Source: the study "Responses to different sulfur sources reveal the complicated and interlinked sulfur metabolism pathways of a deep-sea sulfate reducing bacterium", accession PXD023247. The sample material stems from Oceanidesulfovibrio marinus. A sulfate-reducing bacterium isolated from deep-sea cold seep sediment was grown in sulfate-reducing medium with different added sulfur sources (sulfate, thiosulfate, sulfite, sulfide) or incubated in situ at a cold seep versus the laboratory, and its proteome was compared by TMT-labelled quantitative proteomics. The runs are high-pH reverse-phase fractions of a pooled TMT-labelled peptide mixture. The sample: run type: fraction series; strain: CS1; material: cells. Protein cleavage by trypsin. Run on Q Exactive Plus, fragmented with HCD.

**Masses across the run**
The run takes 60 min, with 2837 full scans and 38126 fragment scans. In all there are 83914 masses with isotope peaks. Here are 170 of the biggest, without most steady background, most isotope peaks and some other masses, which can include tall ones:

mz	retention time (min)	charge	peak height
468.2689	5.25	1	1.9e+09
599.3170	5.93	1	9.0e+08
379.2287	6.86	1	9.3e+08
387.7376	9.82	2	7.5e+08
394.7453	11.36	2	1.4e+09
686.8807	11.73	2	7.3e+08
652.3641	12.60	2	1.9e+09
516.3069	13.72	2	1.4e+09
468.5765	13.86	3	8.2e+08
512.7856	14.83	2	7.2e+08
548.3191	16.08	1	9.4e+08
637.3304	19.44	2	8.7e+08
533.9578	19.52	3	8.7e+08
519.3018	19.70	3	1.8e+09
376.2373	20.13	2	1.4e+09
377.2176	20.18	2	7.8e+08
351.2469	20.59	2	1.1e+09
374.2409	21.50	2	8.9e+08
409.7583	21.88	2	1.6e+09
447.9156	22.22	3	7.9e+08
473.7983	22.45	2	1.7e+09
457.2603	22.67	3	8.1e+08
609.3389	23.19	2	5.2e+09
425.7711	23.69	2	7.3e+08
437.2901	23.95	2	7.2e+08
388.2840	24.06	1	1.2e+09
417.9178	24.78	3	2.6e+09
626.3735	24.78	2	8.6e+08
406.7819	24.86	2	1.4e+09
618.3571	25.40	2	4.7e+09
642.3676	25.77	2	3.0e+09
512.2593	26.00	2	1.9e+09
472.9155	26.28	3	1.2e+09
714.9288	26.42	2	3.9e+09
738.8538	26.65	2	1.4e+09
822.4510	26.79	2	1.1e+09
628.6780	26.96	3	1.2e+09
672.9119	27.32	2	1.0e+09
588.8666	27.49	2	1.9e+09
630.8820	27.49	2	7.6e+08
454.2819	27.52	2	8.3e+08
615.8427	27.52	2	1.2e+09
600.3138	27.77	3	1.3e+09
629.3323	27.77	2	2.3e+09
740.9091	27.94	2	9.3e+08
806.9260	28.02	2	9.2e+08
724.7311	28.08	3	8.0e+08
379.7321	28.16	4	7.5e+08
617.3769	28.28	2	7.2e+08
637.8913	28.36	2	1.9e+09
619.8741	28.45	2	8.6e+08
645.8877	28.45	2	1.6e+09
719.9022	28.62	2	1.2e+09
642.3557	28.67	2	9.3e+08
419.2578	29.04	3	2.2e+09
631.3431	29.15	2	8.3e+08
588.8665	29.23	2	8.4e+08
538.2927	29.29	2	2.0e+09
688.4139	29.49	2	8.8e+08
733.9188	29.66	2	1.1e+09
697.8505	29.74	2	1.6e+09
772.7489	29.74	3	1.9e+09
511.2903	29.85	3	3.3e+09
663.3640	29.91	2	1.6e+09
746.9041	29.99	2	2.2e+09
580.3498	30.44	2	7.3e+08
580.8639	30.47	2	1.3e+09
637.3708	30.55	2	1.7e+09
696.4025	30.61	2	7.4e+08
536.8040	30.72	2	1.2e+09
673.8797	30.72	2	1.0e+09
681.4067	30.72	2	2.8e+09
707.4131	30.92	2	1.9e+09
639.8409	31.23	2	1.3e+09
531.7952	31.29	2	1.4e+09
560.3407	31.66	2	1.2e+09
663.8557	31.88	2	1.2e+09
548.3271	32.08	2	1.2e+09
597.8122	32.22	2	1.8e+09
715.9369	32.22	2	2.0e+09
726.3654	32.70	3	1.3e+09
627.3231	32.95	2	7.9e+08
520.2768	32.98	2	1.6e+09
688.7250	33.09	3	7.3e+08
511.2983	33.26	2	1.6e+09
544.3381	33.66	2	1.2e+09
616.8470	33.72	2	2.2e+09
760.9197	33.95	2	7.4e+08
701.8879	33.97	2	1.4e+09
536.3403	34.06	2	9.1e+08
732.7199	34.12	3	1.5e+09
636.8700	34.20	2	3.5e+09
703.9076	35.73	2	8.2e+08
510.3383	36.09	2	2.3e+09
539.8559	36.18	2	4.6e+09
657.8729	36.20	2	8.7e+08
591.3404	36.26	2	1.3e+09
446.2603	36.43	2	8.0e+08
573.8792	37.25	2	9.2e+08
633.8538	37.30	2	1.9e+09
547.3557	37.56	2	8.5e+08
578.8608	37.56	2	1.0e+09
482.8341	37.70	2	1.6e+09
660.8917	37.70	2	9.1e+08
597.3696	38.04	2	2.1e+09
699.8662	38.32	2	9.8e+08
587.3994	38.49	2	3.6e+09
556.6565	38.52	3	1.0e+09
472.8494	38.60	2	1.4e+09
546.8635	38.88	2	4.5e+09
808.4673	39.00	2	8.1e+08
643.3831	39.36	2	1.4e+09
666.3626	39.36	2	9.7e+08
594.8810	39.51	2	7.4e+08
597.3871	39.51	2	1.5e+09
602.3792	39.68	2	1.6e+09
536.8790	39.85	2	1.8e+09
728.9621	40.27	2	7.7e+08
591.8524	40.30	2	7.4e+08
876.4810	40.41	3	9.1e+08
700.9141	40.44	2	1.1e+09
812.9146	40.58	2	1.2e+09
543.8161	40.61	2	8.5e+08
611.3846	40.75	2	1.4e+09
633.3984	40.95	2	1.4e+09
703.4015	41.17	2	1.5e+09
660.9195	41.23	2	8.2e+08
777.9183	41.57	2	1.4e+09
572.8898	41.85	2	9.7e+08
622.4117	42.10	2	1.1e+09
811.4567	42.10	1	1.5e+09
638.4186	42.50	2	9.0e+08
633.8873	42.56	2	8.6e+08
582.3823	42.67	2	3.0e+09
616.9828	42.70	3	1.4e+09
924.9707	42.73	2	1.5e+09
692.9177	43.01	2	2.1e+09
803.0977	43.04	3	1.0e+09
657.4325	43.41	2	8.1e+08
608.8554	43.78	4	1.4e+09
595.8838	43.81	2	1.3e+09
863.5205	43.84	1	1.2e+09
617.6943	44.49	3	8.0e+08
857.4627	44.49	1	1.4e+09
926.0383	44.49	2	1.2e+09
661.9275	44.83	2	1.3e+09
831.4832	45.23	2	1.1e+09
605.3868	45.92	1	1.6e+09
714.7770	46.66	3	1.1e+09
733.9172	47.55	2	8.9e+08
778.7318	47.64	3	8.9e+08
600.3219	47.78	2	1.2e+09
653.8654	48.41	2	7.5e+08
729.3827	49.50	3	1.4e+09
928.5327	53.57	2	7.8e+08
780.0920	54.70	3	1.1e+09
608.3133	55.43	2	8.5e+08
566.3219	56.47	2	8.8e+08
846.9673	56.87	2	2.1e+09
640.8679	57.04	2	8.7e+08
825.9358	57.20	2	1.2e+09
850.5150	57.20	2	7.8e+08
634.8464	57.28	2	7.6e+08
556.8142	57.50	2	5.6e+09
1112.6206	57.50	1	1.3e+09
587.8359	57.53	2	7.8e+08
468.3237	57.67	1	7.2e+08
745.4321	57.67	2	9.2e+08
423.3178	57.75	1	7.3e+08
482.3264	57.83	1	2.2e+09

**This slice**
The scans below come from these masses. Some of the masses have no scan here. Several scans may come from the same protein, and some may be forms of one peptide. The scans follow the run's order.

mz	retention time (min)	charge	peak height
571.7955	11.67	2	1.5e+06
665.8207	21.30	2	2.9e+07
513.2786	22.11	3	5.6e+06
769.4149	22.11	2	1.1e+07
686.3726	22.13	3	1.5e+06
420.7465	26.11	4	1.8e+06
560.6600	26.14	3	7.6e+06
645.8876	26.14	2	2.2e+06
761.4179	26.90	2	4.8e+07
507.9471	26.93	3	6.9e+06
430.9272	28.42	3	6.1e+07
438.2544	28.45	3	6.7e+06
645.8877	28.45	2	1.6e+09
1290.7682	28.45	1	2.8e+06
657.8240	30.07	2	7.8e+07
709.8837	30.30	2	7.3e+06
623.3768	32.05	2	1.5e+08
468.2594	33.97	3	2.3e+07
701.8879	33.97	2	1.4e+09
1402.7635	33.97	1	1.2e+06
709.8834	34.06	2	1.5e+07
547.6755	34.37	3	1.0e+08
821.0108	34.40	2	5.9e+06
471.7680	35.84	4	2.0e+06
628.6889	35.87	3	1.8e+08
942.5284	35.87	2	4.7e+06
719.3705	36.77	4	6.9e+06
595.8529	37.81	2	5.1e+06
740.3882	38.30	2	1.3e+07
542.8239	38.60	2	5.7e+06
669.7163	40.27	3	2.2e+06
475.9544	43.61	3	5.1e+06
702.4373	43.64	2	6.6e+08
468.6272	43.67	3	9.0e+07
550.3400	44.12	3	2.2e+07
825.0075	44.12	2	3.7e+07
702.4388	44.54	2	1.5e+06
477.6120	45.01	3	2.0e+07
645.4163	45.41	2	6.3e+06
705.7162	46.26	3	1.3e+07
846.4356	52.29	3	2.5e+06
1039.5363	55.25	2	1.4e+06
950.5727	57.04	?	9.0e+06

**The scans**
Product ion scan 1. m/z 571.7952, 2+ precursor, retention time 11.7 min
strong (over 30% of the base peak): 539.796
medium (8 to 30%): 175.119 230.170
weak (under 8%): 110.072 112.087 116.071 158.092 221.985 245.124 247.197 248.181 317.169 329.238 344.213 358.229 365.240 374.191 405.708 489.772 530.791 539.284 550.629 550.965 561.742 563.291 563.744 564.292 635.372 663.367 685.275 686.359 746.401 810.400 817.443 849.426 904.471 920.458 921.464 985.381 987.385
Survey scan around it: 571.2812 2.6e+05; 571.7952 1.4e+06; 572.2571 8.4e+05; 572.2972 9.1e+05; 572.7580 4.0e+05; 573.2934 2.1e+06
Ions assigned: 175.119 = y_1 +R, 564.292 = b_3 +[TMT6plex]-YGN, 663.367 = b_4 +V, 810.400 = b_5 +M[Oxidation], 158.092 = y_1-NH3, 245.124 = y_2-NH3, 686.359 = y_7-CH4SO, 746.401 = b_5-CH4SO, 817.443 = b_6-CH4SO, 904.471 = b_7-CH4SO, 365.240 = a_1, 635.372 = a_4, 539.796 = p-CH4SO++, 563.291 = p-NH3++, 112.087 = Imm-R-NH3, 230.170 = tag ion
Leading candidate: [TMT6plex]-YGNVM[Oxidation]ASR 90%

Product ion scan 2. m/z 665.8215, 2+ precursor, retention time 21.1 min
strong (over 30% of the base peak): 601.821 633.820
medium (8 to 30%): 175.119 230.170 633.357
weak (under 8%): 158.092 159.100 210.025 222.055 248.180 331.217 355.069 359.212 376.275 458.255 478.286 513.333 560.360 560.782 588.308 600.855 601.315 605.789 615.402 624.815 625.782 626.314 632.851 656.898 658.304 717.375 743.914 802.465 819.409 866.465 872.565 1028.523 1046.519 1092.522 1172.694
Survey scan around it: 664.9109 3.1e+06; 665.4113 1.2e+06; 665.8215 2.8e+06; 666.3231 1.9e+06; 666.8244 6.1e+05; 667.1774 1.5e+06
Ions assigned: 175.119 = y_1 +R, 359.212 = b_1 +[TMT6plex]-E, 158.092 = y_1-NH3, 717.375 = b_4-CH4SO, 1092.522 = b_7-CH4SO, 331.217 = a_1, 478.286 = a_2, 633.820 = p-CH4SO++, 230.170 = tag ion
Leading candidate: [TMT6plex]-EFQM[Oxidation]IM[Oxidation]DR 90%

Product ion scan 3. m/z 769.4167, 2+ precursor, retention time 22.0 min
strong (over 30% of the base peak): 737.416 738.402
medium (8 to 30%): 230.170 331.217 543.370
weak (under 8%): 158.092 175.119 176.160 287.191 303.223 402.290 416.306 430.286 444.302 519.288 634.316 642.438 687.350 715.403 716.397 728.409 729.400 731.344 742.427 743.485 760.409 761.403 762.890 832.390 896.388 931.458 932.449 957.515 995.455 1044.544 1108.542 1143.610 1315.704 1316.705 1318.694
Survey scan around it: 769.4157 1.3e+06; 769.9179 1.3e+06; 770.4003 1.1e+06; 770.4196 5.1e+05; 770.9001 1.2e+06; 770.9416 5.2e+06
Ions assigned: 175.119 = y_1 +R, 896.388 = y_10, 995.455 = y_11 +V, 1108.542 = y_12 +L, 331.217 = b_1 +[TMT6plex]-T, 430.286 = b_2 +V, 543.370 = b_3 +L, 642.438 = b_4 +V, 743.485 = b_5 +T, 158.092 = y_1-NH3, 731.344 = y_9-CH4SO, 832.390 = y_10-CH4SO, 931.458 = y_11-CH4SO, 1044.544 = y_12-CH4SO, 1143.610 = y_13-CH4SO, 303.223 = a_1, 402.290 = a_2, 737.416 = p-CH4SO++, 760.409 = p-H2O++, 230.170 = tag ion
Leading candidate: [TMT6plex]-TVLVTGGTGSM[Oxidation]GGR 90%

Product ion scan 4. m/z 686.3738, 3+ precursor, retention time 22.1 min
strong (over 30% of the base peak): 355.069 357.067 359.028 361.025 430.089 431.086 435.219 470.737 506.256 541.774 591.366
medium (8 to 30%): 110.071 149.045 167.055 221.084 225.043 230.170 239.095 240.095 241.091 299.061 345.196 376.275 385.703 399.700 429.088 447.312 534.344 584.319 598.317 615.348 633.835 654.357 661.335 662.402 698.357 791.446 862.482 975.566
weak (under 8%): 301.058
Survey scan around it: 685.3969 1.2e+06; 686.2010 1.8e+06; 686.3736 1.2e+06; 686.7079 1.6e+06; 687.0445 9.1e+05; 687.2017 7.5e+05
Ions assigned: 376.275 = y_1 +K[TMT6plex], 447.312 = y_2 +A, 534.344 = y_3 +S, 591.366 = y_4 +G, 662.402 = y_5 +A, 791.446 = y_6 +E, 862.482 = y_7 +A, 975.566 = y_8 +I, 661.335 = b_4, 399.700 = b_5++ +H, 435.219 = b_6++ +A, 470.737 = b_7++ +A, 506.256 = b_8++ +A, 541.774 = b_9++ +A, 598.317 = b_10++ +I, 633.835 = b_11++ +A, 698.357 = b_12++ +E, 110.071 = Imm-H, 230.170 = tag ion
Leading candidate: [TMT6plex]-STQDHAAAAIAEAGSAK[TMT6plex] 99%

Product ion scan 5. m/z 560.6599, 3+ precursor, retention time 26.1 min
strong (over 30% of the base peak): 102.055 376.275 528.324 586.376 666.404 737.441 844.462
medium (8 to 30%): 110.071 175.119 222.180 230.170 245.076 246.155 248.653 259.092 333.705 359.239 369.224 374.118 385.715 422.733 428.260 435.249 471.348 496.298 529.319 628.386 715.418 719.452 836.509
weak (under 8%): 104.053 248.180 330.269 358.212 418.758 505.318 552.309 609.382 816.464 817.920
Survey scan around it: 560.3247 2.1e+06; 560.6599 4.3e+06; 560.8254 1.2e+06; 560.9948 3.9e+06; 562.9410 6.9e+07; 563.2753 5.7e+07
Ions assigned: 175.119 = y_1 +R, 246.155 = y_2 +A, 359.239 = y_3 +L, 496.298 = y_4 +H, 248.653 = y_4++, 609.382 = y_5 +L, 666.404 = y_6 +G, 333.705 = y_6++, 737.441 = y_7 +A, 369.224 = y_7++, 836.509 = y_8 +V, 418.758 = y_8++, 471.348 = b_2 +K[TMT6plex]L, 586.376 = b_3 +D, 715.418 = b_4 +E, 358.212 = b_4++, 844.462 = b_5 +E, 422.733 = b_5++, 330.269 = a_1, 816.464 = a_5, 245.076 = DE internal, 259.092 = EE internal, 374.118 = DEE internal, 102.055 = Imm-E, 110.071 = Imm-H, 230.170 = tag ion
Leading candidate: K[TMT6plex]LDEEVAGLHLAR 99%

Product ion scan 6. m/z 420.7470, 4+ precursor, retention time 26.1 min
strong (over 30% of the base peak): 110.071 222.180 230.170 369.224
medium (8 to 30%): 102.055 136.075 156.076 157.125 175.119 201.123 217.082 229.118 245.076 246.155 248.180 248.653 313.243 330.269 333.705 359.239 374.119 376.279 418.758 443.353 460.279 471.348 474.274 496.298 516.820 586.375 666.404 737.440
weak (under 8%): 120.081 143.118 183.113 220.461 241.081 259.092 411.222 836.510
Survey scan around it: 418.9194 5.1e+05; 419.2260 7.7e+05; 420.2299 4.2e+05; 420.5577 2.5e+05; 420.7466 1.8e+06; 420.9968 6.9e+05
The same neutral mass as scan 5, at another charge and at about the same time. The peaks in common include scan 5's y_4, y_4++, y_6, y_6++, y_7, y_7++, y_8 and y_8++.
Ions assigned: 175.119 = y_1 +R, 246.155 = y_2 +A, 359.239 = y_3 +L, 496.298 = y_4 +H, 248.653 = y_4++, 666.404 = y_6 +GL, 333.705 = y_6++, 737.440 = y_7 +A, 369.224 = y_7++, 836.510 = y_8 +V, 418.758 = y_8++, 471.348 = b_2 +K[TMT6plex]L, 586.375 = b_3 +D, 474.274 = y_9-H2O++, 330.269 = a_1, 443.353 = a_2, 201.123 = LD-CO internal, 217.082 = DE-CO internal, 229.118 = LD internal, 241.081 = EE-H2O internal, 245.076 = DE internal, 259.092 = EE internal, 374.119 = DEE internal, 102.055 = Imm-E, 110.071 = Imm-H, 230.170 = tag ion
Leading candidate: K[TMT6plex]LDEEVAGLHLAR 98%

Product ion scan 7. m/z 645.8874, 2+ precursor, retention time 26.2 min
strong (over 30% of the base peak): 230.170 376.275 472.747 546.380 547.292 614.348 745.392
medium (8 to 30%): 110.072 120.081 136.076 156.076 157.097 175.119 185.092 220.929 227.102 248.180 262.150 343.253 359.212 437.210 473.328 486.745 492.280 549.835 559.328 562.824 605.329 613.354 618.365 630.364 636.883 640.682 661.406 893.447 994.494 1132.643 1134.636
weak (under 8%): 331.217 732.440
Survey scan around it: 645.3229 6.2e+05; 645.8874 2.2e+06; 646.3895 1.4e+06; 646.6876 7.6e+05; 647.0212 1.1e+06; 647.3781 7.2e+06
Ions assigned: 376.275 = y_1 +K[TMT6plex], 546.380 = y_3 +GI, 661.406 = y_4 +D, 732.440 = y_5 +A, 359.212 = b_1 +[TMT6plex]-E, 559.328 = b_3 +SL, 630.364 = b_4 +A, 745.392 = b_5 +D, 331.217 = a_1, 636.883 = p-H2O++, 230.170 = tag ion
Leading candidate: [TMT6plex]-ESLADGIK[TMT6plex] 99%

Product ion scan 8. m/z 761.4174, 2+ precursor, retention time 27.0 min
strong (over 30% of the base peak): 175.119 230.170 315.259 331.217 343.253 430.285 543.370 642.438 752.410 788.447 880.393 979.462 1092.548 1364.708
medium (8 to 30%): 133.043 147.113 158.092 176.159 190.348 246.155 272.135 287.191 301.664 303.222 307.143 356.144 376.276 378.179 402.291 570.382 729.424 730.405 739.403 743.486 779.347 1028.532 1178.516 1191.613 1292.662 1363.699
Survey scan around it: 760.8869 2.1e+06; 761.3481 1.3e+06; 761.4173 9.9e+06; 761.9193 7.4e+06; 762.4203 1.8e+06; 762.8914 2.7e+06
Against scan 3, this peptide measures about 16.00 Da lighter. The peaks in common include scan 3's b_1, b_2, b_3, b_4, b_5 and y_1. Moved by the same mass: scan 3's y_10 to 880.393, y_11 to 979.462, y_12 to 1092.548.
Ions assigned: 175.119 = y_1 +R, 779.347 = y_9, 880.393 = y_10 +T, 979.462 = y_11 +V, 1092.548 = y_12 +L, 1191.613 = y_13 +V, 331.217 = b_1 +[TMT6plex]-T, 430.285 = b_2 +V, 543.370 = b_3 +L, 642.438 = b_4 +V, 743.486 = b_5 +T, 158.092 = y_1-NH3, 272.135 = y_3-NH3, 303.222 = a_1, 402.291 = a_2, 752.410 = p-H2O++, 230.170 = tag ion
Leading candidate: [TMT6plex]-TVLVTGGTGSMGGR 90%

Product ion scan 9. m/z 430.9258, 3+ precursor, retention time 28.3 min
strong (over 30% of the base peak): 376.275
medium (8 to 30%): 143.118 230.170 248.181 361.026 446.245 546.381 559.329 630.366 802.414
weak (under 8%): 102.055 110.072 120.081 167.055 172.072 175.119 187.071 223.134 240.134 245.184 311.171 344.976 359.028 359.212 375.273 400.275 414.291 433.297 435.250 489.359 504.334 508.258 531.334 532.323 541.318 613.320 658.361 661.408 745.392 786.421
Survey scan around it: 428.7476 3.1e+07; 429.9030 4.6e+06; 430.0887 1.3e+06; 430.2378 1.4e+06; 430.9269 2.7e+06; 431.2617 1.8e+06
The same neutral mass as scan 7, at another charge, but 2 min later. The peaks in common include that scan's b_1, b_3, b_4, b_5, y_1, y_3 and y_4.
Ions assigned: 376.275 = y_1 +K[TMT6plex], 489.359 = y_2 +I, 245.184 = y_2++, 546.381 = y_3 +G, 661.408 = y_4 +D, 359.212 = b_1 +[TMT6plex]-E, 446.245 = b_2 +S, 559.329 = b_3 +L, 630.366 = b_4 +A, 745.392 = b_5 +D, 802.414 = b_6 +G, 541.318 = b_3-H2O, 531.334 = a_3, 187.071 = AD internal, 102.055 = Imm-E, 230.170 = tag ion
Leading candidate: [TMT6plex]-ESLADGIK[TMT6plex] 99%

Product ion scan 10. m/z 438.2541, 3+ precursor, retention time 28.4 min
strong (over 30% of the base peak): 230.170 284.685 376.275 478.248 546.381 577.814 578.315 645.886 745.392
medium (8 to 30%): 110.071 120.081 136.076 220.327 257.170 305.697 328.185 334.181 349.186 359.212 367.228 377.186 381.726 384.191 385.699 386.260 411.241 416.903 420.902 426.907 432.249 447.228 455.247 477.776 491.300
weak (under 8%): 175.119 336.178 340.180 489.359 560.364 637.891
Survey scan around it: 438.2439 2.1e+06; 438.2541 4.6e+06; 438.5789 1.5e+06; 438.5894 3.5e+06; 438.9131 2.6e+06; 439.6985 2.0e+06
Compared with scan 7, the neutral mass is about 21.98 Da heavier. Recurring here: scan 7's b_1, y_1 and y_3.
Ions assigned: 376.275 = y_1 +K[TMT6plex], 489.359 = y_2 +I, 546.381 = y_3 +G, 477.776 = y_7++, 359.212 = b_1 +[TMT6plex]-E, 432.249 = p-H2O+++, 230.170 = tag ion
Leading candidate: [TMT6plex]-ESLADGIK[TMT6plex] with a sodium ion in place of a proton (+21.982 Da); the site is not settled 90%

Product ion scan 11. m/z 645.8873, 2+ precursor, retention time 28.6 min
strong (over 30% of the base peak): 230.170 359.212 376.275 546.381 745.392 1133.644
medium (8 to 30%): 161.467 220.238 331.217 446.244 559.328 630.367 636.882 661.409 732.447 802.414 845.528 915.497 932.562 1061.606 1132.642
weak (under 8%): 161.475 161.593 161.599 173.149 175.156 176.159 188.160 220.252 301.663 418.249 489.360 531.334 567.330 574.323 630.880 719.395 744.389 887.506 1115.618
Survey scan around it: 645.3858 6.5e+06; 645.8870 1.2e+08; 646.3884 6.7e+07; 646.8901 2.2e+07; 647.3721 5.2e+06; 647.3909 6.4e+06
Same precursor as scan 7, but 2 min later. The peaks in common include that scan's b_1, b_3, b_4, b_5, y_1, y_3, y_4 and y_5.
Ions assigned: 376.275 = y_1 +K[TMT6plex], 489.360 = y_2 +I, 546.381 = y_3 +G, 661.409 = y_4 +D, 732.447 = y_5 +A, 845.528 = y_6 +L, 932.562 = y_7 +S, 359.212 = b_1 +[TMT6plex]-E, 446.244 = b_2 +S, 559.328 = b_3 +L, 630.367 = b_4 +A, 745.392 = b_5 +D, 802.414 = b_6 +G, 915.497 = b_7 +I, 331.217 = a_1, 418.249 = a_2, 531.334 = a_3, 887.506 = a_7, 636.882 = p-H2O++, 230.170 = tag ion
Leading candidate: [TMT6plex]-ESLADGIK[TMT6plex] 99%

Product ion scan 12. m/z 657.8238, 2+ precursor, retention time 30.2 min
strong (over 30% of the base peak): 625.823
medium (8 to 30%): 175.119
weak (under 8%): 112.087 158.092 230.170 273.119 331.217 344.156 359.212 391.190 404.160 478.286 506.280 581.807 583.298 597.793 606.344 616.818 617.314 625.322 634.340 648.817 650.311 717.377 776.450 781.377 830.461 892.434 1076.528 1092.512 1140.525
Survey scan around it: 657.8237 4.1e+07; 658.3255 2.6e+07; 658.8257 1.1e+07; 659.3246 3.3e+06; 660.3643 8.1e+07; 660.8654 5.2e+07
Ions assigned: 175.119 = y_1 +R, 359.212 = b_1 +[TMT6plex]-E, 506.280 = b_2 +F, 634.340 = b_3 +Q, 781.377 = b_4 +M[Oxidation], 1140.525 = b_7 +IMD, 158.092 = y_1-NH3, 273.119 = y_2-NH3, 404.160 = y_3-NH3, 892.434 = y_7-CH4SO, 617.314 = b_3-NH3, 717.377 = b_4-CH4SO, 830.461 = b_5-CH4SO, 1076.528 = b_7-CH4SO, 331.217 = a_1, 478.286 = a_2, 606.344 = a_3, 625.823 = p-CH4SO++, 648.817 = p-H2O++, 112.087 = Imm-R-NH3, 230.170 = tag ion
Leading candidate: [TMT6plex]-EFQM[Oxidation]IMDR 99%

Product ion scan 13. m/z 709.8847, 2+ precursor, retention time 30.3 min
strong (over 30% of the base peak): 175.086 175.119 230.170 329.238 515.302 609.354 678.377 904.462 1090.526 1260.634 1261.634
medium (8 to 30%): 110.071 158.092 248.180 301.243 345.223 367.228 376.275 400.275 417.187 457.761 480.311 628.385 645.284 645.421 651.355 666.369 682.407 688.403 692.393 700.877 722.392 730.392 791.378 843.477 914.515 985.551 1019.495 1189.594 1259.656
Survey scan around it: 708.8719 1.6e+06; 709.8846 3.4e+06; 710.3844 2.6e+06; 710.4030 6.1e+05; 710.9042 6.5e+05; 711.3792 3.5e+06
Ions assigned: 175.119 = y_1 +R, 791.378 = y_7, 904.462 = y_8 +I, 1019.495 = y_9 +D, 1090.526 = y_10 +A, 329.238 = b_1 +[TMT6plex]-V, 400.275 = b_2 +A, 515.302 = b_3 +D, 628.385 = b_4 +I, 843.477 = b_6 +SQ, 914.515 = b_7 +A, 985.551 = b_8 +A, 158.092 = y_1-NH3, 417.187 = y_3-NH3, 301.243 = a_1, 700.877 = p-H2O++, 230.170 = tag ion
Leading candidate: [TMT6plex]-VADISQAAW[Oxidation]GR 75%; or other 25%

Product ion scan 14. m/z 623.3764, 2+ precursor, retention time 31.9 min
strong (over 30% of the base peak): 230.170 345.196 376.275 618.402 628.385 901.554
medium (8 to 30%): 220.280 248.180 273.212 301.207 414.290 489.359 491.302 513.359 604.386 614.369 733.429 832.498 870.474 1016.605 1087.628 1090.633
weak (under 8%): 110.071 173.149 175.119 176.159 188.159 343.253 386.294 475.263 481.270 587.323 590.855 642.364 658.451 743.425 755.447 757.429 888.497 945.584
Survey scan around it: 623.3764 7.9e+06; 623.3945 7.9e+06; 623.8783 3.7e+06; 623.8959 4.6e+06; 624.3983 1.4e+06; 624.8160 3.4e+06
Ions assigned: 376.275 = y_1 +K[TMT6plex], 491.302 = y_2 +D, 604.386 = y_3 +L, 901.554 = y_6 +PSL, 345.196 = b_1 +[TMT6plex]-D, 642.364 = b_4 +PSL, 755.447 = b_5 +L, 870.474 = b_6 +D, 614.369 = p-H2O++, 230.170 = tag ion
Leading candidate: [TMT6plex]-DPSLLDK[TMT6plex] 95%

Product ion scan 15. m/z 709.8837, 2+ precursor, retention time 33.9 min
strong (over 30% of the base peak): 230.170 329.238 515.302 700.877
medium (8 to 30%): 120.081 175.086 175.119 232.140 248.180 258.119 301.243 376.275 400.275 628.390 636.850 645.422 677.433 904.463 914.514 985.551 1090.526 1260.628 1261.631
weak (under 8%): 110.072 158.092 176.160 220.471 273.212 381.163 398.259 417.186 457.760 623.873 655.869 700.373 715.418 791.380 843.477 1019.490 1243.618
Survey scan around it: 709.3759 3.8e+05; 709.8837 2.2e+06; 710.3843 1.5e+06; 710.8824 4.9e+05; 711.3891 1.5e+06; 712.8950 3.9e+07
Ions assigned: 175.119 = y_1 +R, 232.140 = y_2 +G, 791.380 = y_7, 904.463 = y_8 +I, 1019.490 = y_9 +D, 1090.526 = y_10 +A, 329.238 = b_1 +[TMT6plex]-V, 400.275 = b_2 +A, 515.302 = b_3 +D, 628.390 = b_4 +I, 715.418 = b_5 +S, 843.477 = b_6 +Q, 914.514 = b_7 +A, 985.551 = b_8 +A, 158.092 = y_1-NH3, 417.186 = y_3-NH3, 301.243 = a_1, 700.877 = p-H2O++, 230.170 = tag ion
Leading candidate: [TMT6plex]-VADISQAAW[Oxidation]GR 90%

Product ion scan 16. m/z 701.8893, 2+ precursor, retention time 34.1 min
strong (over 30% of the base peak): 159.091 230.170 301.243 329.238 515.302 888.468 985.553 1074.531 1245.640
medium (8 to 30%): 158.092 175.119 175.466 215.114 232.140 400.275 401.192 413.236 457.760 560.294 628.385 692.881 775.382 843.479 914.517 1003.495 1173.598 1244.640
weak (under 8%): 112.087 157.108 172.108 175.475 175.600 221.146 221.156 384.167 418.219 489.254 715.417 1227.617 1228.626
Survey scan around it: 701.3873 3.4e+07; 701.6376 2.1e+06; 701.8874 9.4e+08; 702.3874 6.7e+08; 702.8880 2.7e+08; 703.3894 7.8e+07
Against scan 15, this peptide measures about 15.99 Da lighter. Shared peaks include scan 15's b_3, b_4, b_5, b_6, b_7, b_8, y_1 and y_2. Shifted by that mass: that scan's y_7 to 775.382, y_8 to 888.468, y_9 to 1003.495, y_10 to 1074.531.
Ions assigned: 175.119 = y_1 +R, 232.140 = y_2 +G, 418.219 = y_3 +W, 489.254 = y_4 +A, 560.294 = y_5 +A, 775.382 = y_7 +SQ, 888.468 = y_8 +I, 1003.495 = y_9 +D, 1074.531 = y_10 +A, 329.238 = b_1 +[TMT6plex]-V, 400.275 = b_2 +A, 515.302 = b_3 +D, 628.385 = b_4 +I, 715.417 = b_5 +S, 843.479 = b_6 +Q, 914.517 = b_7 +A, 985.553 = b_8 +A, 157.108 = y_1-H2O, 158.092 = y_1-NH3, 215.114 = y_2-NH3, 401.192 = y_3-NH3, 301.243 = a_1, 692.881 = p-H2O++, 112.087 = Imm-R-NH3, 159.091 = Imm-W, 230.170 = tag ion
Leading candidate: [TMT6plex]-VADISQAAWGR 99%

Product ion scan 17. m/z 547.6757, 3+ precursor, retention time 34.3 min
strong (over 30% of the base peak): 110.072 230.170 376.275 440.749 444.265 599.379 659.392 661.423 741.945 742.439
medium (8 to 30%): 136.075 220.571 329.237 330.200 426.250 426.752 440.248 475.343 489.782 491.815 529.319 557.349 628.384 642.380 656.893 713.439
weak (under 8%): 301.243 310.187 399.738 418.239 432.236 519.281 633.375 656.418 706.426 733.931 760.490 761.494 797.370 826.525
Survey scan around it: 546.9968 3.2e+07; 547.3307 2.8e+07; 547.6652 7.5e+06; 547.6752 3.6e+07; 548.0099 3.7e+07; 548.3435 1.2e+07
Ions assigned: 376.275 = y_1 +K[TMT6plex], 659.392 = y_4 +PGE, 330.200 = y_4++, 599.379 = y_9++, 656.893 = y_10++ +D, 329.237 = b_1 +[TMT6plex]-V, 444.265 = b_2 +D, 557.349 = b_3 +I, 656.418 = b_4 +V, 713.439 = b_5 +G, 826.525 = b_6 +I, 491.815 = b_7++ +R, 633.375 = b_10++ +PGE, 399.738 = y_5-NH3++, 301.243 = a_1, 230.170 = tag ion
Leading candidate: [TMT6plex]-VDIVGIRPGEK[TMT6plex] 99%
Probable second peptide in the scan: [TMT6plex]-ELGVNHVWVK[TMT6plex] (3+), giving 475.343 = y_2, 529.319 = b_3, 628.384 = b_4, 661.423 = y_3, 760.490 = y_4

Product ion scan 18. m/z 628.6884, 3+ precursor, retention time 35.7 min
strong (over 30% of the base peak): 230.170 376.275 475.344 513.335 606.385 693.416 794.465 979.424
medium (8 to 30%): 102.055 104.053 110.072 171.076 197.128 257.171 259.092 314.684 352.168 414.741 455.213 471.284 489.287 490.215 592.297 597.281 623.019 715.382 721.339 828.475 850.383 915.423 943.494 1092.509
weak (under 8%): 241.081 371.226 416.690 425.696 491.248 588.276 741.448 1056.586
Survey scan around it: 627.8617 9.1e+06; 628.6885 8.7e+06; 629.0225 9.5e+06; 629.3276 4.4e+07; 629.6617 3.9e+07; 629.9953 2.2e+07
Ions assigned: 376.275 = y_1 +K[TMT6plex], 513.335 = y_2 +H, 257.171 = y_2++, 314.684 = y_3++ +D, 741.448 = y_4 +L, 371.226 = y_4++, 414.741 = y_5++ +S, 471.284 = y_6++ +L, 489.287 = b_3 +[TMT6plex]-STA, 715.382 = b_5 +PE, 943.494 = b_7 +LD, 1056.586 = b_8 +L, 455.213 = PELD internal, 102.055 = Imm-E, 110.072 = Imm-H, 230.170 = tag ion
Leading candidate: [TMT6plex]-STAPELDLSLDHK[TMT6plex] 99%
Probable second peptide in the scan: [TMT6plex]-NM[Oxidation]TEEEITSMVK[TMT6plex] (3+), giving 475.344 = y_2, 491.248 = b_2, 592.297 = b_3, 606.385 = y_3, 693.416 = y_4, 721.339 = b_4, 794.465 = y_5, 850.383 = b_5, 979.424 = b_6, 1092.509 = b_7

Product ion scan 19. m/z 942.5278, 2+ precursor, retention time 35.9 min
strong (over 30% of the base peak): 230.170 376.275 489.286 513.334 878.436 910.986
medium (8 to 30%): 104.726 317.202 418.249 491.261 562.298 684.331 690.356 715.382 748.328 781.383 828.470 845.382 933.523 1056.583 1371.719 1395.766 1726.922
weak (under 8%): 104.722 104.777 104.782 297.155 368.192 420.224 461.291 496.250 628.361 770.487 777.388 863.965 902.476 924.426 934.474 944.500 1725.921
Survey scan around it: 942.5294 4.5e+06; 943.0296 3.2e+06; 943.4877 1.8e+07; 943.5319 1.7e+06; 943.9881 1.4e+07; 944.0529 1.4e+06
The same neutral mass as scan 18, at another charge and at about the same time. Recurring here: that scan's b_3, b_5, b_8, y_1 and y_2.
Ions assigned: 376.275 = y_1 +K[TMT6plex], 513.334 = y_2 +H, 628.361 = y_3 +D, 1395.766 = y_10, 317.202 = b_1 +[TMT6plex]-S, 418.249 = b_2 +T, 489.286 = b_3 +A, 715.382 = b_5 +PE, 828.470 = b_6 +L, 1056.583 = b_8 +DL, 1371.719 = b_11 +SLD, 461.291 = a_3, 933.523 = p-H2O++, 230.170 = tag ion
Leading candidate: [TMT6plex]-STAPELDLSLDHK[TMT6plex] 99%

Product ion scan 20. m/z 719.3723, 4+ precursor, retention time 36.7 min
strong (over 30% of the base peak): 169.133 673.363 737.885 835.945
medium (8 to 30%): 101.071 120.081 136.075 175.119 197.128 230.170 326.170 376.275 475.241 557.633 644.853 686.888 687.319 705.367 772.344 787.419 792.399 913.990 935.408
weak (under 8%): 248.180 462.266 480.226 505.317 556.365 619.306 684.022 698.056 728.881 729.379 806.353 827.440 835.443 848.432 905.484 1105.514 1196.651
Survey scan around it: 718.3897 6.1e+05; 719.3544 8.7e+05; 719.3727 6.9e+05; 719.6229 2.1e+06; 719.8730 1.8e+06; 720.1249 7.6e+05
Ions assigned: 175.119 = y_1 +R, 475.241 = y_3 +HY, 687.319 = y_5 +PD, 644.853 = y_8++ +PFK[TMT6plex], 673.363 = y_9++ +G, 737.885 = y_10++ +E, 787.419 = y_11++ +V, 835.945 = y_12++ +P, 557.633 = y_12+++, 913.990 = y_14++ +GV, 772.344 = b_7, 935.408 = b_8 +Y, 1105.514 = b_10 +IG, 728.881 = y_10-H2O++, 827.440 = y_12-NH3++, 905.484 = y_14-NH3++, 169.133 = VP-CO internal, 197.128 = VP internal, 326.170 = PVE internal, 101.071 = Imm-Q, 120.081 = Imm-F, 136.075 = Imm-Y, 230.170 = tag ion, 729.379 = y_10-H2O++ M+1
Leading candidate: LSQEQADYIGVPVEGPFK[TMT6plex]PDHYR 99%

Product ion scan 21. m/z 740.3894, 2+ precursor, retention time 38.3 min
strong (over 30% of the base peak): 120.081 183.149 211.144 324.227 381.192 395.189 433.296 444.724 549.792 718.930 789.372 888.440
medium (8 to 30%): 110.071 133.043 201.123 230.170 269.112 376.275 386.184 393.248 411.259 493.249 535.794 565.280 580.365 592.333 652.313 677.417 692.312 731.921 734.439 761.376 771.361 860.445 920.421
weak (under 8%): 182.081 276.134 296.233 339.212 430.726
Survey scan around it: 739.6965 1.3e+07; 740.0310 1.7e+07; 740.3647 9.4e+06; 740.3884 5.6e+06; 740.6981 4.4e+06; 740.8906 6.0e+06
Ions assigned: 182.081 = y_1 +Y, 269.112 = y_2 +S, 592.333 = y_5 +PII, 565.280 = b_3 +[TMT6plex]-DGY, 652.313 = b_4 +S, 789.372 = b_5 +H, 395.189 = b_5++, 888.440 = b_6 +V, 444.724 = b_6++, 493.249 = b_7++ +P, 549.792 = b_8++ +I, 771.361 = b_5-H2O, 386.184 = b_5-H2O++, 761.376 = a_5, 860.445 = a_6, 183.149 = PI-CO internal, 201.123 = IS internal, 211.144 = PI internal, 324.227 = PII internal, 411.259 = PIIS internal, 110.071 = Imm-H, 230.170 = tag ion
Leading candidate: [TMT6plex]-DGYSHVPIISY 99%

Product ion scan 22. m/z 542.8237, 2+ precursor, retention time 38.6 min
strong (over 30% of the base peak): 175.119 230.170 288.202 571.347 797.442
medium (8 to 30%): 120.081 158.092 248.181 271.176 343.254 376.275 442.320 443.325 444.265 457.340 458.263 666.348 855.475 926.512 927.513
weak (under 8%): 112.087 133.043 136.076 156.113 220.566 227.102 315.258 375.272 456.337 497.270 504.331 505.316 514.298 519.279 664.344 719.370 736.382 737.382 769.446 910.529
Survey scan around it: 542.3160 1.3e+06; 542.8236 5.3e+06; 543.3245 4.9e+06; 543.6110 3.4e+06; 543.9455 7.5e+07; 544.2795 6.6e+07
Ions assigned: 175.119 = y_1 +R, 288.202 = y_2 +L, 514.298 = y_4 +PE, 458.263 = b_2 +[TMT6plex]-PM, 571.347 = b_3 +L, 797.442 = b_5 +PE, 910.529 = b_6 +L, 158.092 = y_1-NH3, 271.176 = y_2-NH3, 497.270 = y_4-NH3, 769.446 = a_5, 227.102 = PE internal, 112.087 = Imm-R-NH3, 230.170 = tag ion
Leading candidate: [TMT6plex]-PMLPELR 90%

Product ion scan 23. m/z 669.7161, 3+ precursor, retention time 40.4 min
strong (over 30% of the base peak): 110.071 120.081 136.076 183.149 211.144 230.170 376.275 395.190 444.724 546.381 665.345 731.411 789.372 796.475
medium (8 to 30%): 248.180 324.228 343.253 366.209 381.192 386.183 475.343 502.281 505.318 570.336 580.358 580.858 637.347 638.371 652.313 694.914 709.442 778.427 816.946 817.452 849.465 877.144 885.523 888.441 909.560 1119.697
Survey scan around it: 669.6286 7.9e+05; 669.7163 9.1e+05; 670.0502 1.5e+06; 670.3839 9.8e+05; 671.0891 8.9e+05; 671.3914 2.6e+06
Compared with scan 21, the neutral mass is about 527.36 Da heavier. Recurring here: that scan's b_4, b_5, b_5++, b_6 and b_6++. Shifted by that mass: scan 21's y_1 to 709.442 (y_4 here), y_2 to 796.475 (y_5 here), y_5 to 1119.697 (y_8 here).
Ions assigned: 376.275 = y_1 +K[TMT6plex], 475.343 = y_2 +V, 546.381 = y_3 +A, 709.442 = y_4 +Y, 796.475 = y_5 +S, 909.560 = y_6 +I, 1119.697 = y_8 +PI, 652.313 = b_4, 789.372 = b_5 +H, 395.190 = b_5++, 888.441 = b_6 +V, 444.724 = b_6++, 386.183 = b_5-H2O++, 183.149 = PI-CO internal, 211.144 = PI internal, 324.228 = PII internal, 110.071 = Imm-H, 136.076 = Imm-Y, 230.170 = tag ion
Leading candidate: [TMT6plex]-DGYSHVPIISYAVK[TMT6plex] 99%

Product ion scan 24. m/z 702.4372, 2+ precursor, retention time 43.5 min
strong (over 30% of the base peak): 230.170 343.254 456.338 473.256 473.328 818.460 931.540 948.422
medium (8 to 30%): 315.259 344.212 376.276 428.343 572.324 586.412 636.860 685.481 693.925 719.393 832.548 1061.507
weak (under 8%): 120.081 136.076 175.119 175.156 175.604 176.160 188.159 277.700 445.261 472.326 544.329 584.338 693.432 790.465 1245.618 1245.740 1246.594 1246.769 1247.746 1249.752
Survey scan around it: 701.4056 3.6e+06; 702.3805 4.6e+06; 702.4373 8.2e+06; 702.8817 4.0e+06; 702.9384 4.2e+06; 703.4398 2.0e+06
Ions assigned: 376.276 = y_1 +K[TMT6plex], 473.328 = y_2 +P, 586.412 = y_3 +L, 685.481 = y_4 +V, 832.548 = y_5 +F, 344.212 = b_1 +[TMT6plex]-N, 473.256 = b_2 +E, 572.324 = b_3 +V, 719.393 = b_4 +F, 818.460 = b_5 +V, 931.540 = b_6 +L, 445.261 = a_2, 544.329 = a_3, 790.465 = a_5, 693.432 = p-H2O++, 693.925 = p-NH3++, 120.081 = Imm-F, 230.170 = tag ion
Leading candidate: [TMT6plex]-NEVFVLPK[TMT6plex] 99%

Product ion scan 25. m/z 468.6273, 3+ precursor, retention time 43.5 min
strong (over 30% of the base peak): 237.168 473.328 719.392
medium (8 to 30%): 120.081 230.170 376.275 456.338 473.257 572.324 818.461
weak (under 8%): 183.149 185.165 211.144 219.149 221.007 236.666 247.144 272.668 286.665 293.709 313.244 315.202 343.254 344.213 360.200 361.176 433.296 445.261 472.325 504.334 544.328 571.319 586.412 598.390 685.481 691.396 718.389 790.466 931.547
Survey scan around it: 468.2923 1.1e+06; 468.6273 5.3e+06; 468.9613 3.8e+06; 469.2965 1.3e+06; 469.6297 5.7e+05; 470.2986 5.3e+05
Same neutral mass as scan 24, at another charge and at about the same time. Shared peaks include that scan's b_3, b_4, b_5, b_6, y_1, y_2, y_3 and y_4.
Ions assigned: 376.275 = y_1 +K[TMT6plex], 473.328 = y_2 +P, 237.168 = y_2++, 586.412 = y_3 +L, 293.709 = y_3++, 685.481 = y_4 +V, 344.213 = b_1 +[TMT6plex]-N, 473.257 = b_2 +E, 572.324 = b_3 +V, 719.392 = b_4 +F, 818.461 = b_5 +V, 931.547 = b_6 +L, 445.261 = a_2, 544.328 = a_3, 691.396 = a_4, 790.466 = a_5, 183.149 = LP-CO internal, 211.144 = LP internal, 219.149 = VF-CO internal, 247.144 = VF internal, 120.081 = Imm-F, 230.170 = tag ion
Leading candidate: [TMT6plex]-NEVFVLPK[TMT6plex] 99%

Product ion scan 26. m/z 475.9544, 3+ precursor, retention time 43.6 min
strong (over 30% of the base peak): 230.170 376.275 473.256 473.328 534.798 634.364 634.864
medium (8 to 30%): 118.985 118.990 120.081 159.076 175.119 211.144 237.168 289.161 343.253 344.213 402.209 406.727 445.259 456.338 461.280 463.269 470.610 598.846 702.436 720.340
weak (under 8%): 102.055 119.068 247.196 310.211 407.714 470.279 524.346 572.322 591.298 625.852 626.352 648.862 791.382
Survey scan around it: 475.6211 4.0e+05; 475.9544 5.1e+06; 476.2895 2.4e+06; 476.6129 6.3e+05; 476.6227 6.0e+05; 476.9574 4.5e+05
Ions assigned: -
Leading candidate: unidentified

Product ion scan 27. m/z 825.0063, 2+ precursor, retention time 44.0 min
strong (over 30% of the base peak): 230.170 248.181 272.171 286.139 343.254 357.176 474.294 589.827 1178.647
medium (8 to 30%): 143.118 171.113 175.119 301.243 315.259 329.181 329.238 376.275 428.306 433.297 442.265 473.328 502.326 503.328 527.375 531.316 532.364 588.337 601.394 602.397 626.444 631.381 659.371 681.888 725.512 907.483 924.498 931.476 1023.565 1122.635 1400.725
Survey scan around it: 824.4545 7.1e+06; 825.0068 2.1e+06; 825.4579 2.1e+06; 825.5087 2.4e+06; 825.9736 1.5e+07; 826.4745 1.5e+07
Ions assigned: 376.275 = y_1 +K[TMT6plex], 433.297 = y_2 +G, 532.364 = y_3 +V, 924.498 = y_7, 1023.565 = y_8 +V, 1122.635 = y_9 +V, 329.238 = b_1 +[TMT6plex]-V, 428.306 = b_2 +V, 527.375 = b_3 +V, 626.444 = b_4 +V, 725.512 = b_5 +V, 301.243 = a_1, 230.170 = tag ion
Leading candidate: [TMT6plex]-VVVVVGYGDVGK[TMT6plex] 99%

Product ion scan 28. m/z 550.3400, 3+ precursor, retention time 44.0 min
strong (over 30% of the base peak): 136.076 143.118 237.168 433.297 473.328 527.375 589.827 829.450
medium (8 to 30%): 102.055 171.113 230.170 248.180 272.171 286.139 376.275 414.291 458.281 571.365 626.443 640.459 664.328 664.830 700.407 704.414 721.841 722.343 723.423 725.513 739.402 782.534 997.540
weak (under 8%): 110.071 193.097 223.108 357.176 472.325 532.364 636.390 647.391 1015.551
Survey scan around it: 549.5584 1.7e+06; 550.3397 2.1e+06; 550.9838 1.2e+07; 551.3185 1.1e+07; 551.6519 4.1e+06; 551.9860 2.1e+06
The same neutral mass as scan 27, at another charge and at about the same time. The peaks in common include that scan's b_3, b_4, b_5, y_1, y_2 and y_3.
Ions assigned: 376.275 = y_1 +K[TMT6plex], 433.297 = y_2 +G, 532.364 = y_3 +V, 647.391 = y_4 +D, 704.414 = y_5 +G, 527.375 = b_3 +[TMT6plex]-VVV, 626.443 = b_4 +V, 725.513 = b_5 +V, 782.534 = b_6 +G, 136.076 = Imm-Y, 230.170 = tag ion
Leading candidate: [TMT6plex]-VVVVVGYGDVGK[TMT6plex] 99%
Probable second peptide in the scan: [TMT6plex]-DILEEVSYPK[TMT6plex] (3+), giving 458.281 = b_2, 473.328 = y_2, 571.365 = b_3, 636.390 = y_3, 700.407 = b_4, 723.423 = y_4, 829.450 = b_5, 1015.551 = b_7

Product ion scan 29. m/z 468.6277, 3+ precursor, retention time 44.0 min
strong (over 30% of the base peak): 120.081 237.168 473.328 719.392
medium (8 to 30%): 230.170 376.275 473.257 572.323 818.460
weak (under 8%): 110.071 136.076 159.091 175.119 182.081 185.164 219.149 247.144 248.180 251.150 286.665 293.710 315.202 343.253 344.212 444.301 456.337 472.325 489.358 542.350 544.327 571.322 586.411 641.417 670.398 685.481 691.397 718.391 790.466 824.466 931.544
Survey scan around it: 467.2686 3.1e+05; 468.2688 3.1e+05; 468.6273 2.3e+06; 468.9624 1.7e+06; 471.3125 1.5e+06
Same precursor as scan 25. Recurring here: scan 25's b_5, b_6, y_1, y_2, y_2++, y_3, y_3++ and y_4.
Ions assigned: 376.275 = y_1 +K[TMT6plex], 473.328 = y_2 +P, 237.168 = y_2++, 586.411 = y_3 +L, 293.710 = y_3++, 685.481 = y_4 +V, 344.212 = b_1 +[TMT6plex]-N, 473.257 = b_2 +E, 572.323 = b_3 +V, 719.392 = b_4 +F, 818.460 = b_5 +V, 931.544 = b_6 +L, 544.327 = a_3, 691.397 = a_4, 790.466 = a_5, 219.149 = VF-CO internal, 247.144 = VF internal, 120.081 = Imm-F, 230.170 = tag ion
Leading candidate: [TMT6plex]-NEVFVLPK[TMT6plex] 99%

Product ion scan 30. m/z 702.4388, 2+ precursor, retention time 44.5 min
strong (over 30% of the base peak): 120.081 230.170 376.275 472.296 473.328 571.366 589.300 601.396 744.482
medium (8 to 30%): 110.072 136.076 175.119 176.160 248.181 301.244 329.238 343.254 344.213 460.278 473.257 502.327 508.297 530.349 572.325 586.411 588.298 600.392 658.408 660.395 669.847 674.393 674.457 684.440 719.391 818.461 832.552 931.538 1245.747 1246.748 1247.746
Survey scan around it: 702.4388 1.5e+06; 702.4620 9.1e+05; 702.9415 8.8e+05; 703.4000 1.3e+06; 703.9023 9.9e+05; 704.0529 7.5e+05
Same neutral mass as scan 29, in a different charge state. The peaks in common include that scan's b_2, b_3, b_4, b_5, b_6, y_1, y_2 and y_3.
Ions assigned: 376.275 = y_1 +K[TMT6plex], 473.328 = y_2 +P, 586.411 = y_3 +L, 832.552 = y_5 +FV, 344.213 = b_1 +[TMT6plex]-N, 473.257 = b_2 +E, 572.325 = b_3 +V, 719.391 = b_4 +F, 818.461 = b_5 +V, 931.538 = b_6 +L, 120.081 = Imm-F, 230.170 = tag ion
Leading candidate: [TMT6plex]-NEVFVLPK[TMT6plex] 99%

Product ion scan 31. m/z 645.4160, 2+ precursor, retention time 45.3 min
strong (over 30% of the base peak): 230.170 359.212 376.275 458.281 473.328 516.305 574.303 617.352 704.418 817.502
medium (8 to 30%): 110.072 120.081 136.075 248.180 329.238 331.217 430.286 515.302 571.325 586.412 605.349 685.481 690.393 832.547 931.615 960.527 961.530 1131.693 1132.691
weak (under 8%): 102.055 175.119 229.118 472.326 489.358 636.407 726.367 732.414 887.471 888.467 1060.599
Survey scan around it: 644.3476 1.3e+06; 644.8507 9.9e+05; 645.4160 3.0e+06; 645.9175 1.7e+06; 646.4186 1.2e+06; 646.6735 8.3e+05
Compared with scan 24, the neutral mass is about 114.04 Da lighter. The peaks in common include scan 24's y_1, y_2, y_3, y_4 and y_5. Shifted by that mass: that scan's b_2 to 359.212 (b_1 here), b_3 to 458.281 (b_2 here), b_4 to 605.349 (b_3 here), b_5 to 704.418 (b_4 here), b_6 to 817.502 (b_5 here).
Ions assigned: 376.275 = y_1 +K[TMT6plex], 473.328 = y_2 +P, 586.412 = y_3 +L, 685.481 = y_4 +V, 832.547 = y_5 +F, 931.615 = y_6 +V, 359.212 = b_1 +[TMT6plex]-E, 458.281 = b_2 +V, 605.349 = b_3 +F, 704.418 = b_4 +V, 817.502 = b_5 +L, 331.217 = a_1, 430.286 = a_2, 636.407 = p-H2O++, 102.055 = Imm-E, 120.081 = Imm-F, 230.170 = tag ion
Leading candidate: [TMT6plex]-EVFVLPK[TMT6plex] 99%

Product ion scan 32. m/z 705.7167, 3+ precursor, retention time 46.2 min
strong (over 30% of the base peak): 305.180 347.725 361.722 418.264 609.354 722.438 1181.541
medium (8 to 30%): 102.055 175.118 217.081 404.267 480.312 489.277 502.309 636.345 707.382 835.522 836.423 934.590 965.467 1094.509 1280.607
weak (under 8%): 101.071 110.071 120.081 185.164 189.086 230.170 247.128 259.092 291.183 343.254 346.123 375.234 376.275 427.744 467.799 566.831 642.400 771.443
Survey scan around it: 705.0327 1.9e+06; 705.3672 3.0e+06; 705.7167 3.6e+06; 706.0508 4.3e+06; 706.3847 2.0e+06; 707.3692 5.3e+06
Ions assigned: 175.118 = y_1 +R, 375.234 = y_3 +TV, 489.277 = y_4 +N, 636.345 = y_5 +F, 707.382 = y_6 +A, 836.423 = y_7 +E, 965.467 = y_8 +E, 1094.509 = y_9 +E, 1181.541 = y_10 +S, 1280.607 = y_11 +V, 343.254 = b_1 +[TMT6plex]-L, 480.312 = b_2 +H, 609.354 = b_3 +E, 305.180 = b_3++, 722.438 = b_4 +I, 361.722 = b_4++, 835.522 = b_5 +L, 418.264 = b_5++, 934.590 = b_6 +V, 467.799 = b_6++, 502.309 = b_7-H2O++, 566.831 = b_8-H2O++, 189.086 = SE-CO internal, 217.081 = SE internal, 259.092 = EE internal, 346.123 = SEE internal, 102.055 = Imm-E, 110.071 = Imm-H, 120.081 = Imm-F, 230.170 = tag ion
Leading candidate: [TMT6plex]-LHEILVSEEEAFNTVR 99%

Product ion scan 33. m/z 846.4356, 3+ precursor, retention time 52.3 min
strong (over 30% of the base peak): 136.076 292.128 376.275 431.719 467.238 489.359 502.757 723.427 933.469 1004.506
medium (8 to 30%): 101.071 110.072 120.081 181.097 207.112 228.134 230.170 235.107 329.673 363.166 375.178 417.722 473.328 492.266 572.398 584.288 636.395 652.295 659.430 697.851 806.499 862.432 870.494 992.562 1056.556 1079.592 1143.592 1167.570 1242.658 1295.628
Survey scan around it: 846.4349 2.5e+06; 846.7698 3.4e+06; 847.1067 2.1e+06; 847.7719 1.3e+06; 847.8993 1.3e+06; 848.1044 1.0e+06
Ions assigned: 376.275 = y_1 +K[TMT6plex], 489.359 = y_2 +I, 636.395 = y_3 +M[Oxidation], 723.427 = y_4 +S, 870.494 = y_5 +F, 1056.556 = y_7 +GE, 1143.592 = y_8 +S, 1242.658 = y_9 +V, 492.266 = b_2 +[TMT6plex]-FD, 652.295 = b_3 +C[Carbamidomethyl], 862.432 = b_5 +PL, 933.469 = b_6 +A, 1004.506 = b_7 +A, 1167.570 = b_8 +Y, 1295.628 = b_9 +Q, 572.398 = y_3-CH4SO, 659.430 = y_4-CH4SO, 806.499 = y_5-CH4SO, 992.562 = y_7-CH4SO, 1079.592 = y_8-CH4SO, 207.112 = AY-CO internal, 228.134 = QV internal, 235.107 = AY internal, 292.128 = YQ internal, 363.166 = AYQ internal, 101.071 = Imm-Q, 120.081 = Imm-F, 136.076 = Imm-Y, 230.170 = tag ion
Leading candidate: [TMT6plex]-FDC[Carbamidomethyl]PLAAYQVSGEFSM[Oxidation]IK[TMT6plex] 99%

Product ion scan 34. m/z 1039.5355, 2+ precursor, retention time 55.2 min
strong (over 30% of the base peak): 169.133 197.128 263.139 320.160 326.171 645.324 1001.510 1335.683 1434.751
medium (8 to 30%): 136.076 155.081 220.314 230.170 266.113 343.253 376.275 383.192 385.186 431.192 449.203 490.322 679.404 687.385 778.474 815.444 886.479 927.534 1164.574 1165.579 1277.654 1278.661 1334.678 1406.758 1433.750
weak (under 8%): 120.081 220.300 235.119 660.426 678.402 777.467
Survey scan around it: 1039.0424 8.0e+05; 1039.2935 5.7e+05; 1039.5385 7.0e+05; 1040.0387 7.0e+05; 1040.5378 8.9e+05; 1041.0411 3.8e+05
Ions assigned: 263.139 = y_2 +PF, 320.160 = y_3 +G, 449.203 = y_4 +E, 645.324 = y_6 +PV, 343.253 = b_1 +[TMT6plex]-L, 687.385 = b_4 +SQE, 815.444 = b_5 +Q, 886.479 = b_6 +A, 1001.510 = b_7 +D, 1164.574 = b_8 +Y, 1277.654 = b_9 +I, 1334.678 = b_10 +G, 1433.750 = b_11 +V, 431.192 = y_4-H2O, 155.081 = GP internal, 169.133 = VP-CO internal, 197.128 = VP internal, 326.171 = PVE internal, 383.192 = PVEG internal, 120.081 = Imm-F, 136.076 = Imm-Y, 230.170 = tag ion, 1165.579 = b_8 M+1
Leading candidate: [TMT6plex]-LSQEQADYIGVPVEGPF 99%

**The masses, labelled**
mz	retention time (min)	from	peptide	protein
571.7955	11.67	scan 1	[TMT6plex]-YGNVM[Oxidation]ASR	NAD-dependent epimerase/dehydratase family protein (A0ABX6NAL7)
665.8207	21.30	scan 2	[TMT6plex]-EFQM[Oxidation]IM[Oxidation]DR	ahcY
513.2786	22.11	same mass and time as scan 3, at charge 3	[TMT6plex]-TVLVTGGTGSM[Oxidation]GGR	NAD-dependent epimerase/dehydratase family protein (A0ABX6NAL7)
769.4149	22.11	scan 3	[TMT6plex]-TVLVTGGTGSM[Oxidation]GGR	NAD-dependent epimerase/dehydratase family protein (A0ABX6NAL7)
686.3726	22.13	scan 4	[TMT6plex]-STQDHAAAAIAEAGSAK[TMT6plex]	ahcY
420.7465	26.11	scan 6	K[TMT6plex]LDEEVAGLHLAR	ahcY
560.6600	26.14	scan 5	K[TMT6plex]LDEEVAGLHLAR	ahcY
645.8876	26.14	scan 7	[TMT6plex]-ESLADGIK[TMT6plex]	ahcY
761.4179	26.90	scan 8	[TMT6plex]-TVLVTGGTGSMGGR	NAD-dependent epimerase/dehydratase family protein (A0ABX6NAL7)
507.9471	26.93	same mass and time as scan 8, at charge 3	[TMT6plex]-TVLVTGGTGSMGGR	NAD-dependent epimerase/dehydratase family protein (A0ABX6NAL7)
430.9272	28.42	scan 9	[TMT6plex]-ESLADGIK[TMT6plex]	ahcY
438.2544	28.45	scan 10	[TMT6plex]-ESLADGIK[TMT6plex], carrying a sodium ion in place of a proton (+21.982 Da) at an undetermined site	ahcY
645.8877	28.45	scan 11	[TMT6plex]-ESLADGIK[TMT6plex]	ahcY
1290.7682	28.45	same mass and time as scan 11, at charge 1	[TMT6plex]-ESLADGIK[TMT6plex]	ahcY
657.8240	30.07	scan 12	[TMT6plex]-EFQM[Oxidation]IMDR	ahcY
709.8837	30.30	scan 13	[TMT6plex]-VADISQAAW[Oxidation]GR (uncertain)	ahcY, if the peptide is right
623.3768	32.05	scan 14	[TMT6plex]-DPSLLDK[TMT6plex]	ahcY
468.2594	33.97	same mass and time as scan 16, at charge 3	[TMT6plex]-VADISQAAWGR	ahcY
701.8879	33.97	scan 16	[TMT6plex]-VADISQAAWGR	ahcY
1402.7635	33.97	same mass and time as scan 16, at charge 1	[TMT6plex]-VADISQAAWGR	ahcY
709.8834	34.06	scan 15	[TMT6plex]-VADISQAAW[Oxidation]GR	ahcY
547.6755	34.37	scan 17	[TMT6plex]-VDIVGIRPGEK[TMT6plex]	NAD-dependent epimerase/dehydratase family protein (A0ABX6NAL7)
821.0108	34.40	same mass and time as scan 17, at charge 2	[TMT6plex]-VDIVGIRPGEK[TMT6plex]	NAD-dependent epimerase/dehydratase family protein (A0ABX6NAL7)
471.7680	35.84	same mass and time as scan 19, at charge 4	[TMT6plex]-STAPELDLSLDHK[TMT6plex]	ahcY
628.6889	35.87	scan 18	[TMT6plex]-STAPELDLSLDHK[TMT6plex]	ahcY
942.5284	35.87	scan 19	[TMT6plex]-STAPELDLSLDHK[TMT6plex]	ahcY
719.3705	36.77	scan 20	LSQEQADYIGVPVEGPFK[TMT6plex]PDHYR	ahcY
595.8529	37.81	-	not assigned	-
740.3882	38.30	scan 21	[TMT6plex]-DGYSHVPIISY	hemB
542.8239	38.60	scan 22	[TMT6plex]-PMLPELR	NAD-dependent epimerase/dehydratase family protein (A0ABX6NAL7)
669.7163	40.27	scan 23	[TMT6plex]-DGYSHVPIISYAVK[TMT6plex]	hemB
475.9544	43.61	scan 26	not assigned	-
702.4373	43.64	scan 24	[TMT6plex]-NEVFVLPK[TMT6plex]	ahcY
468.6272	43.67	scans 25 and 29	[TMT6plex]-NEVFVLPK[TMT6plex]	ahcY
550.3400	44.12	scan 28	[TMT6plex]-VVVVVGYGDVGK[TMT6plex]	ahcY
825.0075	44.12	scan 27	[TMT6plex]-VVVVVGYGDVGK[TMT6plex]	ahcY
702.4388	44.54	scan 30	[TMT6plex]-NEVFVLPK[TMT6plex]	ahcY
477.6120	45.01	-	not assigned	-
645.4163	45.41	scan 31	[TMT6plex]-EVFVLPK[TMT6plex]	ahcY
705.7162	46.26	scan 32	[TMT6plex]-LHEILVSEEEAFNTVR	NAD-dependent epimerase/dehydratase family protein (A0ABX6NAL7)
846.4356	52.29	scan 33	[TMT6plex]-FDC[Carbamidomethyl]PLAAYQVSGEFSM[Oxidation]IK[TMT6plex]	hemB
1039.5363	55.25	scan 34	[TMT6plex]-LSQEQADYIGVPVEGPF	ahcY
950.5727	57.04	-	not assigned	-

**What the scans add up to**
- Scans 1, 3, 8, 17, 22 and 32: 5 peptides of NAD-dependent epimerase/dehydratase family protein (E8L03_01300, A0ABX6NAL7). These scans cover residues 7-20, 182-189, 264-290 and 299-305 of its 342 residues.
- Scans 2, 4, 5, 6, 7, 9, 10, 11, 12, 14, 15, 16, 18, 19, 20, 24, 25, 27, 28, 29, 30, 31 and 34: 12 peptides of Adenosylhomocysteinase (ahcY, A0A6P1ZNC1). These scans cover residues 4-27, 91-107, 158-164, 170-177, 243-250, 261-272, 426-446 and 454-476 of its 477 residues. Scan 13 may belong here too.
- Scans 21, 23 and 33: 3 peptides of Delta-aminolevulinic acid dehydratase (hemB, A0A6P1ZKU2). These scans cover residues 184-197 and 266-283 of its 329 residues.